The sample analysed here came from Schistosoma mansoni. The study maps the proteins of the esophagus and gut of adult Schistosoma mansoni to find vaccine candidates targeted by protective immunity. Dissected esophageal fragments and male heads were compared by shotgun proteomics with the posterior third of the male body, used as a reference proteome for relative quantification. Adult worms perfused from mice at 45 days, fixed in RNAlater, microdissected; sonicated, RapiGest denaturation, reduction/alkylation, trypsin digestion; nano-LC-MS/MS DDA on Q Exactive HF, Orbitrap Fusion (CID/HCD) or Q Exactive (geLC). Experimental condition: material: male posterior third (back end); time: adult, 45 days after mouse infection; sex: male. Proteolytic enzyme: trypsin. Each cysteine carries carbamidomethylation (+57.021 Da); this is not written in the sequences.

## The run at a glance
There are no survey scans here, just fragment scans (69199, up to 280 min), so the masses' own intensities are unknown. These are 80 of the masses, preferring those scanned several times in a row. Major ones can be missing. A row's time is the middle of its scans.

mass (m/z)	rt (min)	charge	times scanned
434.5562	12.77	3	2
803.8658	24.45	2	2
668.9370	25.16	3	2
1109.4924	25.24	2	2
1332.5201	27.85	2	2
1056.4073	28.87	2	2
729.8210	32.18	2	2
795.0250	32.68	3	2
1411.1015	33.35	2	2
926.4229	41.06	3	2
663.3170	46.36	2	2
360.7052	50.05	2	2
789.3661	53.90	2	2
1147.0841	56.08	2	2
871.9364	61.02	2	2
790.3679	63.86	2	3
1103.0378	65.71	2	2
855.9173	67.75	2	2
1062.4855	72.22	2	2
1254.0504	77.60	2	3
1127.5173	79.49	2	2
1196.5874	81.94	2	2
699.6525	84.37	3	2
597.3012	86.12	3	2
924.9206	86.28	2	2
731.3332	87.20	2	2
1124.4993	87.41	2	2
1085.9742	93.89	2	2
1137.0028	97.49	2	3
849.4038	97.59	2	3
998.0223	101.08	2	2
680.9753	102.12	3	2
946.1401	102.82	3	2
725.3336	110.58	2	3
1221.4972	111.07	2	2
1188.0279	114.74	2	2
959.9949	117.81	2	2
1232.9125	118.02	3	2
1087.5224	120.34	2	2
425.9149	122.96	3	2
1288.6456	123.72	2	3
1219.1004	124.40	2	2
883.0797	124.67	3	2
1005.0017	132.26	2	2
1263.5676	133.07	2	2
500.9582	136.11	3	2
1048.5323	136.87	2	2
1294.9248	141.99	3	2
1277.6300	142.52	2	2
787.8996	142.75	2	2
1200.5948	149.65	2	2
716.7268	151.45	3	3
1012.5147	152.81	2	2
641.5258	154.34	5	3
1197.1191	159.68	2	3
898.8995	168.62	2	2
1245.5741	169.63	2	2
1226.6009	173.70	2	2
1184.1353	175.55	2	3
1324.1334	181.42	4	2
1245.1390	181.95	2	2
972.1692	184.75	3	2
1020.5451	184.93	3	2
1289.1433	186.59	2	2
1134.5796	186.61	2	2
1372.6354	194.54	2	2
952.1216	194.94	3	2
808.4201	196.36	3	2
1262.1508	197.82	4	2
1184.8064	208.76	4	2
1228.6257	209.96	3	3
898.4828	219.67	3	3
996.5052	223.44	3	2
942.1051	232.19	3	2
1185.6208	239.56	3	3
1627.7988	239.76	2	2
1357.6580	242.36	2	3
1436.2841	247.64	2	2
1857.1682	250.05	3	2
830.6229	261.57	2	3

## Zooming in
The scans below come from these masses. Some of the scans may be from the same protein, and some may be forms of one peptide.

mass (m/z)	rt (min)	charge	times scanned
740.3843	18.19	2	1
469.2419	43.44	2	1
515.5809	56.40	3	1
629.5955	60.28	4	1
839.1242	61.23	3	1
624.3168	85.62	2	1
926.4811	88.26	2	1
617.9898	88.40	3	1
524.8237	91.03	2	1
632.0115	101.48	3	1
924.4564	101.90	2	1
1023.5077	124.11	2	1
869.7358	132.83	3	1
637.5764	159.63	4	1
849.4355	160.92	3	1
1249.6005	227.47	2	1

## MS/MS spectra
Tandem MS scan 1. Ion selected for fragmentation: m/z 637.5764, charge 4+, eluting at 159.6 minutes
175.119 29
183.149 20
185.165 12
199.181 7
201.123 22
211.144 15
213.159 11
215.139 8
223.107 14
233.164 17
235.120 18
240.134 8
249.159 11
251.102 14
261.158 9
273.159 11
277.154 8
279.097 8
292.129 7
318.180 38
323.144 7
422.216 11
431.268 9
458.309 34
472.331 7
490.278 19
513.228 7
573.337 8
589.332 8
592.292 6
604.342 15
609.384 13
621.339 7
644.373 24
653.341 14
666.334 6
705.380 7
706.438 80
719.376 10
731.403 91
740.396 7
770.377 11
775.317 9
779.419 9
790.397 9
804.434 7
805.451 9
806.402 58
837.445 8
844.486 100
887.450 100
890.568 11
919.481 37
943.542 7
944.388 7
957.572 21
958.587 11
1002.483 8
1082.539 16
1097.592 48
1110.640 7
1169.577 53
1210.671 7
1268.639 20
Interpreted peaks: 175.119: y(1) | 211.144: b(2)-NH3 | 513.228: internal-PASEQ | 604.342: y(5) | 719.376: y(6) | 740.396: b(7) | 806.402: y(7) | 887.450: b(8) | 919.481: y(8) | 1002.483: b(9) | 1082.539: y(9) | 1169.577: y(10) | 1268.639: y(11)
Proposed peptide: KVPASEQFDYLVSYLSDEATKR isolated at M+1 0.99
Protein: RNA-directed DNA polymerase (Q6IFU0)

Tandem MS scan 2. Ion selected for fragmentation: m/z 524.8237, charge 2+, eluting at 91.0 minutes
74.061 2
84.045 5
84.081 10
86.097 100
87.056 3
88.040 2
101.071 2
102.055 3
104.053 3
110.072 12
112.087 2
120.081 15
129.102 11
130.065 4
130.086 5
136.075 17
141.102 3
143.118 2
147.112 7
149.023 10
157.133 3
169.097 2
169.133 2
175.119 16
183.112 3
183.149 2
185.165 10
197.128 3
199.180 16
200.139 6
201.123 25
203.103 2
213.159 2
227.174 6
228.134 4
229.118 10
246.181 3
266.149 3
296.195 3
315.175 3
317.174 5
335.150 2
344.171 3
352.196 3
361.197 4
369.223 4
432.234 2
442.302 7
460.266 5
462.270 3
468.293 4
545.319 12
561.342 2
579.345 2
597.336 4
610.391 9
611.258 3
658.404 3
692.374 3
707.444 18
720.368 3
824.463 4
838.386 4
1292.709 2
Interpreted peaks: 84.081: imm. K-NH3 | 86.097: imm. L/I | 88.040: a(1) | 129.102: y(1)-H2O | 130.086: y(1)-NH3 | 141.102: internal-PA-CO | 147.112: y(1) | 169.097: internal-PA | 169.133: internal-PV-CO | 197.128: internal-PV | 199.180: internal-IL-CO | 201.123: a(2) | 227.174: internal-IL | 229.118: b(2) | 246.181: y(2) | 266.149: internal-PPA | 296.195: internal-PVV | 442.302: y(4) | 462.270: internal-PPAPV | 561.342: internal-PPAPVV | 610.391: y(6) | 707.444: y(7)
Proposed peptide: DILPPAPVVK 0.99
Protein: Cytochrome b-c1 complex subunit Rieske, mitochondrial (G4VNI0)

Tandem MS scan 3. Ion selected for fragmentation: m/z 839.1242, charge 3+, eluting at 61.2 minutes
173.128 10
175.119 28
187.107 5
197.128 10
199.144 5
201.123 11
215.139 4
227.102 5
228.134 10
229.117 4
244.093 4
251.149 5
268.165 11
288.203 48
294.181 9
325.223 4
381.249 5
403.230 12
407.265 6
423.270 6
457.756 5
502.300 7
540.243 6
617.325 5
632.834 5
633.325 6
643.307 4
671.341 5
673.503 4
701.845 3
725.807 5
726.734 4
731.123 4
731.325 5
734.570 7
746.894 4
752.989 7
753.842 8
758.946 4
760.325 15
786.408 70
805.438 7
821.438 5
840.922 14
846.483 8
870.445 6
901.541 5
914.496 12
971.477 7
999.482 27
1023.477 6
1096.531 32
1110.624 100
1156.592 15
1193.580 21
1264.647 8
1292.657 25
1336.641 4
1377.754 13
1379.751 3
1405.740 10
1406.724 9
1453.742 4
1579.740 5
Interpreted peaks: 175.119: y(1) | 197.128: internal-PV | 227.102: internal-EP | 228.134: internal-NL | 244.093: internal-EN | 294.181: internal-PPV | 325.223: internal-PVK | 407.265: internal-PPVI | 457.756: y(9)++ | 643.307: b(5) | 671.341: y(7)-H2O | 758.946: y(15)++ | 786.408: y(8) | 870.445: b(7) | 914.496: y(9) | 999.482: b(8) | 1096.531: b(9) | 1110.624: y(11) | 1193.580: b(10) | 1292.657: b(11) | 1377.754: a(12) | 1405.740: b(12)
Proposed peptide: KRDENLNEPPVIPVKPTTGSAPR 0.90
Protein: RNA-directed DNA polymerase (Q6IFU0)

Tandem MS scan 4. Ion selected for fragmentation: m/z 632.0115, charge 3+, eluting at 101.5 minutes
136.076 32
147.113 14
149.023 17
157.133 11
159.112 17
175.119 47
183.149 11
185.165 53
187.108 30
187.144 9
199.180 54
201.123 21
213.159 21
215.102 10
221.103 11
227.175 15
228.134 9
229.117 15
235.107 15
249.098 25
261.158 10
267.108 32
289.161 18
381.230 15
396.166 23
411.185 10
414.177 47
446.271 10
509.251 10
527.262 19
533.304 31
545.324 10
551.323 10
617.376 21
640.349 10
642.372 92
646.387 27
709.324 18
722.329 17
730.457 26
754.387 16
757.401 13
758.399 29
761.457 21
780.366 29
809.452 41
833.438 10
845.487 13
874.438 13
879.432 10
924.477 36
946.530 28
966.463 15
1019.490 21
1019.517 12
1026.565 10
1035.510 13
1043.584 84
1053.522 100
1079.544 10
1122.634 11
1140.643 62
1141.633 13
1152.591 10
Interpreted peaks: 175.119: y(1) | 249.098: b(2)-H2O | 267.108: b(2) | 396.166: b(3)-H2O | 411.185: internal-PPTD | 414.177: b(3) | 509.251: b(4)-H2O | 527.262: b(4) | 617.376: y(5) | 640.349: b(5) | 730.457: y(6) | 754.387: b(6) | 833.438: b(7)-H2O | 845.487: y(7) | 946.530: y(8) | 1026.565: y(9)-NH3 | 1043.584: y(9) | 1122.634: y(10)-H2O | 1140.643: y(10)
Proposed peptide: EHFLLNPPTDINSLKR 0.99
Protein: RNA-directed DNA polymerase (Q6IFU0)

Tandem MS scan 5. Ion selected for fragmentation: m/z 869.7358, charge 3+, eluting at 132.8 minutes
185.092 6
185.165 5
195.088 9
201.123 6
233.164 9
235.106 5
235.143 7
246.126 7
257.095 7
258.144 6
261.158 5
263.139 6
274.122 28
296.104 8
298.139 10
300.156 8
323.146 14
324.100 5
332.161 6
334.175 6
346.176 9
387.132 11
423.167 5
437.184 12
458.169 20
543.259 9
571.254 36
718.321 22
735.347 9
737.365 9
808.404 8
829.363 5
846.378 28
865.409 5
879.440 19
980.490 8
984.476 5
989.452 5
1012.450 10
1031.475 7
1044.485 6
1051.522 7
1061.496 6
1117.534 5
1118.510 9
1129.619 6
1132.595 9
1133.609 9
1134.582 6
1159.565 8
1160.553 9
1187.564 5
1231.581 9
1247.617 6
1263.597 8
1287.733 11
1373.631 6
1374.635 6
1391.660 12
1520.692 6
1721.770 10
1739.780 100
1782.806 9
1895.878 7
Interpreted peaks: none
Proposed peptide: no reliable match

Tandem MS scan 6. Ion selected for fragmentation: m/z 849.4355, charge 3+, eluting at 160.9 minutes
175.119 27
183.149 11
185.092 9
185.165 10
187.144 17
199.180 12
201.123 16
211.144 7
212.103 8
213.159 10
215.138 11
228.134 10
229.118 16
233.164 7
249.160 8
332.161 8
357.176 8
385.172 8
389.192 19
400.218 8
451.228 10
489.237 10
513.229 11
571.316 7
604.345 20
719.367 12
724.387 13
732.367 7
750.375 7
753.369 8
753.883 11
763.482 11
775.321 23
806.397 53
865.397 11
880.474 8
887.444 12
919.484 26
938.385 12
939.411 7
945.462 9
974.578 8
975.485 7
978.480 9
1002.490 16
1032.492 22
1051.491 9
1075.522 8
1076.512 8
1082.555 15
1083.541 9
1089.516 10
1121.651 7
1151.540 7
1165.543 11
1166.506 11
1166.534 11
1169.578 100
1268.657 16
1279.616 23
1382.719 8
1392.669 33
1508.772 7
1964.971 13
Interpreted peaks: 175.119: y(1) | 211.144: b(2)-NH3 | 385.172: internal-PASE | 513.229: internal-PASEQ | 604.345: y(5) | 719.367: y(6) | 806.397: y(7) | 919.484: y(8) | 1002.490: b(9) | 1032.492: y(17)++ | 1082.555: y(9) | 1151.540: y(20)-NH3++ | 1165.543: b(10) | 1169.578: y(10) | 1268.657: y(11)
Proposed peptide: KVPASEQFDYLVSYLSDEATKR 0.90
Protein: RNA-directed DNA polymerase (Q6IFU0)

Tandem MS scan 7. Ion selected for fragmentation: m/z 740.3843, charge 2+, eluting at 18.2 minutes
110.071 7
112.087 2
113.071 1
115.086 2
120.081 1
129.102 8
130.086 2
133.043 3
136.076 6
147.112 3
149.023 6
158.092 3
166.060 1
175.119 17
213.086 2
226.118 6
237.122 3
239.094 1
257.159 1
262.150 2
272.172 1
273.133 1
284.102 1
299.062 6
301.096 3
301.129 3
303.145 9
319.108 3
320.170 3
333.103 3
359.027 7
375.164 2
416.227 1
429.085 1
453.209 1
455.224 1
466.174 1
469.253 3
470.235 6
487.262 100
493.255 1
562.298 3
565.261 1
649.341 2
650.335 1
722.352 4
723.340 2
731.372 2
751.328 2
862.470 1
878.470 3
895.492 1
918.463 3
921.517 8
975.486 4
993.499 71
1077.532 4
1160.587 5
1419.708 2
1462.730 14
Interpreted peaks: 112.087: imm. R-NH3 | 136.076: imm. Y | 158.092: y(1)-NH3 | 175.119: y(1) | 213.086: internal-DP | 226.118: internal-PQ | 262.150: y(2) | 303.145: b(2)-NH3 | 320.170: b(2) | 469.253: y(4)-H2O | 470.235: y(4)-NH3 | 487.262: y(4) | 562.298: b(4) | 650.335: y(11)-NH3++ | 731.372: precursor-H2O++ | 878.470: b(7) | 918.463: y(8) | 975.486: b(8)-H2O | 993.499: b(8) | 1160.587: y(10)
Proposed peptide: YRLESTKDPQSR 0.99
Protein: Cytochrome b-c1 complex subunit Rieske, mitochondrial (G4VNI0)

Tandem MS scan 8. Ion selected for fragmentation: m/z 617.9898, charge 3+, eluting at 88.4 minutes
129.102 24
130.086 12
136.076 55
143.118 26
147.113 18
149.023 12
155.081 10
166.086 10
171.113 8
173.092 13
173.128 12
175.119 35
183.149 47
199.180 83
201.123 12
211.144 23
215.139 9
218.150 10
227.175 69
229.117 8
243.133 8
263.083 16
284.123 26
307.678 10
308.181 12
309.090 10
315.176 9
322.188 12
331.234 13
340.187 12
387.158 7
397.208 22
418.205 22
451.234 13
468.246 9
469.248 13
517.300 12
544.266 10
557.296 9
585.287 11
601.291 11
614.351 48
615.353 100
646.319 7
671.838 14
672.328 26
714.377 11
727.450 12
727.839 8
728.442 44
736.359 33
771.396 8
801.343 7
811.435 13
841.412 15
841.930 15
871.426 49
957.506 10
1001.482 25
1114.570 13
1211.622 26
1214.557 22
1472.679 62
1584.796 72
Interpreted peaks: 143.118: a(2) | 171.113: b(2) | 175.119: y(1) | 418.205: y(3) | 646.319: y(5) | 671.838: y(11)++ | 736.359: y(12)++ | 871.426: y(7) | 1584.796: y(13)
Proposed peptide: AVPLESLRDPQLDQDR 0.99
Protein: Cytochrome b-c1 complex subunit Rieske, mitochondrial (G4VNI0)

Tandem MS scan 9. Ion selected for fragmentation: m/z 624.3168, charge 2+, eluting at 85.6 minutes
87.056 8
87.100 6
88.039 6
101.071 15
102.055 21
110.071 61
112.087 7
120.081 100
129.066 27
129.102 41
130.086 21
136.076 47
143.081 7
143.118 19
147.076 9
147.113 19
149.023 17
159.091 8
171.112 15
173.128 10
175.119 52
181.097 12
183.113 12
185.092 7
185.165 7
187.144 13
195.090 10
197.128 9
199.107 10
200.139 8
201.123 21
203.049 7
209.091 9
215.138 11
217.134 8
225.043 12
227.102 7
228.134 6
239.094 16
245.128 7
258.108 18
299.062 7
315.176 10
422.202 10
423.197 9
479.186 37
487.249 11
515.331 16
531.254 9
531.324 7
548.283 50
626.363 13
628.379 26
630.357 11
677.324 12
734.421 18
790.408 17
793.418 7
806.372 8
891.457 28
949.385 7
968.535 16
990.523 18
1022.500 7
Interpreted peaks: 101.071: imm. Q | 102.055: a(1) | 112.087: imm. R-NH3 | 120.081: imm. F | 175.119: y(1) | 258.108: b(2) | 487.249: y(8)-NH3++ | 531.254: y(4)-NH3 | 548.283: y(4) | 677.324: y(5) | 790.408: y(6) | 891.457: y(7) | 990.523: y(8)
Proposed peptide: EQVTLEPFER 0.99
Protein: rRNA 2'-O-methyltransferase fibrillarin (A0A3Q0KF71)

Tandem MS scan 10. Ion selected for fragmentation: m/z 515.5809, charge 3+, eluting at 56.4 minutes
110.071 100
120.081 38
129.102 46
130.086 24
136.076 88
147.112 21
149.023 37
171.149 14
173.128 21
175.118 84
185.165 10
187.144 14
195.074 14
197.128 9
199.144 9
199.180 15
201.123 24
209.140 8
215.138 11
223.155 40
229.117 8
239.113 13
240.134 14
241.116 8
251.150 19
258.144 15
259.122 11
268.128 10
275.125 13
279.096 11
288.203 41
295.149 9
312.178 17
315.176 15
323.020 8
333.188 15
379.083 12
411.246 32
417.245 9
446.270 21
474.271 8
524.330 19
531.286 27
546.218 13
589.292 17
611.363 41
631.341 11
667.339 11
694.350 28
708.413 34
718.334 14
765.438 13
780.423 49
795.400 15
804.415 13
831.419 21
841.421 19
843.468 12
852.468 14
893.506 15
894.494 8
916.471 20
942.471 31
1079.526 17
Interpreted peaks: none
Proposed peptide: no reliable match

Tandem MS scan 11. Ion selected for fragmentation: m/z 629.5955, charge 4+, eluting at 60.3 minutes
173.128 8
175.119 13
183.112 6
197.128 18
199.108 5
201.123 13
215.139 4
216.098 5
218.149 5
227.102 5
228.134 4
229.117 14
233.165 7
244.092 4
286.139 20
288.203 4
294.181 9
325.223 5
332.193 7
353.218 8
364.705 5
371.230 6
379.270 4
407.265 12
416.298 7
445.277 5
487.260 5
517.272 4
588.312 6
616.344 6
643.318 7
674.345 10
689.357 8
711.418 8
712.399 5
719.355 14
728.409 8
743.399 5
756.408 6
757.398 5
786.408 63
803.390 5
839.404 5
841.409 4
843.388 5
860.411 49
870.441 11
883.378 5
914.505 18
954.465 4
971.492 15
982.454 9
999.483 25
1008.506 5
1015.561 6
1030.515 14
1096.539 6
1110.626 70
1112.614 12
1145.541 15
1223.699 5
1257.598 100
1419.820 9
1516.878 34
Same neutral mass as scan 3, in a different charge state. Recurring here: that scan's b(5), b(7), b(8), b(9), y(1), y(8), y(9) and y(11).
Interpreted peaks: 175.119: y(1) | 216.098: internal-GSA | 294.181: internal-PPV | 325.223: internal-PVK | 407.265: internal-PPVI | 487.260: y(5) | 588.312: y(6) | 643.318: b(5) | 689.357: y(7) | 728.409: a(6) | 756.408: b(6) | 786.408: y(8) | 870.441: b(7) | 914.505: y(9) | 971.492: a(8) | 982.454: b(8)-NH3 | 999.483: b(8) | 1096.539: b(9) | 1110.626: y(11) | 1223.699: y(12) | 1419.820: y(14) | 1516.878: y(15)
Proposed peptide: KRDENLNEPPVIPVKPTTGSAPR 0.99
Protein: RNA-directed DNA polymerase (Q6IFU0)
Likely co-fragmented peptide: LDGLGENDLNAK, charge 2, m/z 629.82; its peaks: 218.149: y(2) | 229.117: b(2) | 286.139: b(3) | 332.193: y(3) | 445.277: y(4) | 674.345: y(6) | 803.390: y(7) | 860.411: y(8) | 1030.515: y(10) | 1145.541: y(11)

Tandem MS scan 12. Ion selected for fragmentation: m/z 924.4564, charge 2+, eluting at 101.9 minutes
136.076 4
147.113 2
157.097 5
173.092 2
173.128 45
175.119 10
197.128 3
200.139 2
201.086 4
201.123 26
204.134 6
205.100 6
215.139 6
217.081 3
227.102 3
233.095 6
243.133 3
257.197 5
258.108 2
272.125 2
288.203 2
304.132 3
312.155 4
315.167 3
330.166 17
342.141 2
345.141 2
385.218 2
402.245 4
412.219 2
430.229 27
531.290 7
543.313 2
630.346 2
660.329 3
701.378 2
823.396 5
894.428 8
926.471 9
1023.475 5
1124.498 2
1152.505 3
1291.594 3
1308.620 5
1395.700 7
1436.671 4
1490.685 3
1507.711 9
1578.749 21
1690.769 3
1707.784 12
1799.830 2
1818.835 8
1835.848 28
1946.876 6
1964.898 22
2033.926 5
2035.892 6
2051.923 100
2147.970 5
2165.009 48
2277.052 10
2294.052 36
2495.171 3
Interpreted peaks: 147.113: y(1) | 204.134: y(2) | 205.100: a(2) | 233.095: b(2) | 304.132: b(3) | 315.167: y(3)-H2O | 412.219: y(4)-H2O | 430.229: y(4) | 543.313: y(5) | 630.346: y(6) | 701.378: y(7)
Proposed peptide: TMAEASTEVNLASIPEGK 0.90
Protein: Cytochrome b-c1 complex subunit Rieske, mitochondrial (G4VNI0)

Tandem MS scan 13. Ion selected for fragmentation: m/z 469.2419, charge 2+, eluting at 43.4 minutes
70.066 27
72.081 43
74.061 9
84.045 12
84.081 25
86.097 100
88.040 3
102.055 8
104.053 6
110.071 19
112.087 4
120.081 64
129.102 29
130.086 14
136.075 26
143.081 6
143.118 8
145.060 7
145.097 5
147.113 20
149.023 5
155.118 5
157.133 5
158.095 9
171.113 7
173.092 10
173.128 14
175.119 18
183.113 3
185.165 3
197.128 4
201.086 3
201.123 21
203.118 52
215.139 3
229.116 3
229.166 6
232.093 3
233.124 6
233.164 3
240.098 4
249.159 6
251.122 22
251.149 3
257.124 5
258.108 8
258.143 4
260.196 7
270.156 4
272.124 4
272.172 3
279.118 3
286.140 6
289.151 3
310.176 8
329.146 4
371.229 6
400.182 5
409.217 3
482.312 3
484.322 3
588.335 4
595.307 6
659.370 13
Interpreted peaks: 84.045: imm. E-H2O | 84.081: imm. K-NH3 | 86.097: imm. L/I | 102.055: imm. E | 104.053: imm. M | 120.081: imm. F | 129.102: y(1)-H2O | 130.086: y(1)-NH3 | 147.113: y(1) | 251.122: a(2) | 260.196: y(2) | 272.124: internal-AAE | 279.118: b(2) | 329.146: internal-AEQ | 371.229: y(3)-NH3 | 400.182: internal-AAEQ | 588.335: y(5) | 659.370: y(6)
Proposed peptide: FMAAEQLK 0.98
Protein: RNA-directed DNA polymerase (Q6IFU0)

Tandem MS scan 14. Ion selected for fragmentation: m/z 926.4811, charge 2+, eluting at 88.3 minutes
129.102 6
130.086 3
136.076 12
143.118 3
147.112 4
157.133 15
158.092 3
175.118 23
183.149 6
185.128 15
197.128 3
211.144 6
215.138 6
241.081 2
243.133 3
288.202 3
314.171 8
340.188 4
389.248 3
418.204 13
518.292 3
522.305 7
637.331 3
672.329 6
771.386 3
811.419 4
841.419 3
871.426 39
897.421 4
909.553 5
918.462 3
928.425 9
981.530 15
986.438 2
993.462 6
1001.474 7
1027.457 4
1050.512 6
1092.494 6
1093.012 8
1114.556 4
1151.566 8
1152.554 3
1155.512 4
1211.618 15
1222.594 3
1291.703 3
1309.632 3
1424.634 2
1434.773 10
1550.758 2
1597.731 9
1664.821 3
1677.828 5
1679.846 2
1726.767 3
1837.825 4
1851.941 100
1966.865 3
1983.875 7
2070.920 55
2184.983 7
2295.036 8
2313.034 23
Same neutral mass as scan 8, at another charge and at about the same time. The peaks in common include that scan's y(1), y(3) and y(7).
Interpreted peaks: 143.118: a(2) | 158.092: y(1)-NH3 | 175.118: y(1) | 340.188: internal-PLE | 418.204: y(3) | 841.419: y(14)++ | 871.426: y(7) | 981.530: b(9) | 986.438: y(8) | 1434.773: b(13) | 1664.821: y(14)-NH3 | 1677.828: b(15) | 1851.941: precursor
Proposed peptide: AVPLESLRDPQLDQDR 0.90
Protein: Cytochrome b-c1 complex subunit Rieske, mitochondrial (G4VNI0)
Likely co-fragmented peptide: EENGDSATGNELDYALR, charge 2, m/z 927.41; its peaks: 288.202: y(2) | 522.305: y(4) | 637.331: y(5) | 1050.512: y(9) | 1151.566: y(10) | 1222.594: y(11) | 1309.632: y(12)

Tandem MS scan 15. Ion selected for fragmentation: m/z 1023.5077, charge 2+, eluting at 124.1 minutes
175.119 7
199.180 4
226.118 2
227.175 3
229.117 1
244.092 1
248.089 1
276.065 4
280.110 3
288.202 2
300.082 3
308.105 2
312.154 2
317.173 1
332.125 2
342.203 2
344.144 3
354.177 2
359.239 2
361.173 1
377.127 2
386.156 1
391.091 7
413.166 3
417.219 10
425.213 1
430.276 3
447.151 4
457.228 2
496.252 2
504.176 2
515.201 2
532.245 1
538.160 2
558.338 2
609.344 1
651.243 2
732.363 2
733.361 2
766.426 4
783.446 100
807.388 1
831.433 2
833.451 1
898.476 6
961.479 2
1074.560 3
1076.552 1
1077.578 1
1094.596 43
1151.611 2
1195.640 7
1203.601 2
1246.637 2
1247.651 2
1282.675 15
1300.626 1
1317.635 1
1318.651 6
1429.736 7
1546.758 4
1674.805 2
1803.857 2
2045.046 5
Interpreted peaks: 175.119: y(1) | 199.180: a(2) | 226.118: internal-PQ | 227.175: b(2) | 229.117: internal-LD | 276.065: internal-DC | 280.110: internal-CF-CO | 288.202: y(2) | 308.105: internal-CF | 312.154: internal-PVD | 342.203: b(3) | 344.144: internal-LDD | 354.177: internal-PQQ | 359.239: y(3) | 391.091: internal-DDC | 425.213: internal-PQQA | 430.276: y(4) | 457.228: b(4) | 496.252: internal-PQQAA | 504.176: internal-LDDC | 538.160: internal-DDCF | 558.338: y(5) | 766.426: y(7)-NH3 | 783.446: y(7) | 898.476: y(8) | 1077.578: y(10)-NH3 | 1094.596: y(10) | 1195.640: y(11) | 1282.675: y(12) | 1429.736: y(13)
Proposed peptide: ILDDCFSTPVDPQQAAIR 0.90
Protein: RNA-directed DNA polymerase (Q6IFU0)
Likely co-fragmented peptide: KLEQDINELEVSLDGANR, charge 2, m/z 1022.02; its peaks: 417.219: y(4) | 532.245: y(5) | 732.363: y(7) | 831.433: y(8)

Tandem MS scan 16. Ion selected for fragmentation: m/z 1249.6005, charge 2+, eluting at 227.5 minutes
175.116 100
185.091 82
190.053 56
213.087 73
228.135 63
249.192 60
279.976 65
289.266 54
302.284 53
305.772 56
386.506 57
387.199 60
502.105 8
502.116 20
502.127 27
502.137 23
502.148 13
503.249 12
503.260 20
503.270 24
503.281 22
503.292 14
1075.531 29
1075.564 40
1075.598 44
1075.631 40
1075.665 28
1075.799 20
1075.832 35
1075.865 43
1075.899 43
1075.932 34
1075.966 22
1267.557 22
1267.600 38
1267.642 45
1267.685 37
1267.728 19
Interpreted peaks: none
Proposed peptide: unidentified

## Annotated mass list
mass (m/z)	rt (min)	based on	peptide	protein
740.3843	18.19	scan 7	YRLESTKDPQSR	Cytochrome b-c1 complex subunit Rieske, mitochondrial (G4VNI0)
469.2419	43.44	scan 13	FMAAEQLK	RNA-directed DNA polymerase (Q6IFU0)
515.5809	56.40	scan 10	unknown	-
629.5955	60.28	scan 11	KRDENLNEPPVIPVKPTTGSAPR	RNA-directed DNA polymerase (Q6IFU0)
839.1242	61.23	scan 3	KRDENLNEPPVIPVKPTTGSAPR	RNA-directed DNA polymerase (Q6IFU0)
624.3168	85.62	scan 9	EQVTLEPFER	rRNA 2'-O-methyltransferase fibrillarin (A0A3Q0KF71)
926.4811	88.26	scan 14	AVPLESLRDPQLDQDR	Cytochrome b-c1 complex subunit Rieske, mitochondrial (G4VNI0)
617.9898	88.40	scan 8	AVPLESLRDPQLDQDR	Cytochrome b-c1 complex subunit Rieske, mitochondrial (G4VNI0)
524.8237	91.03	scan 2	DILPPAPVVK	Cytochrome b-c1 complex subunit Rieske, mitochondrial (G4VNI0)
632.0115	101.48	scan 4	EHFLLNPPTDINSLKR	RNA-directed DNA polymerase (Q6IFU0)
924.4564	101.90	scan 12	TMAEASTEVNLASIPEGK	Cytochrome b-c1 complex subunit Rieske, mitochondrial (G4VNI0)
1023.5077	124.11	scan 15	ILDDCFSTPVDPQQAAIR	RNA-directed DNA polymerase (Q6IFU0)
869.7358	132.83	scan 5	unknown	-
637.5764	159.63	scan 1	KVPASEQFDYLVSYLSDEATKR isolated at M+1	RNA-directed DNA polymerase (Q6IFU0)
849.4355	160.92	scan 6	KVPASEQFDYLVSYLSDEATKR	RNA-directed DNA polymerase (Q6IFU0)
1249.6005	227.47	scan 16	unknown	-

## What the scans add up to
- Scans 1, 3, 4, 6, 11, 13 and 15: 5 peptides of RNA-directed DNA polymerase (Q6IFU0). These scans cover residues 7-29, 53-74, 92-109, 163-178 and 183-190 of its 1382 residues.
- Scans 2, 7, 8, 12 and 14: 4 peptides of Cytochrome b-c1 complex subunit Rieske, mitochondrial (G4VNI0). These scans cover residues 34-43, 86-97, 141-158 and 184-199 of its 270 residues.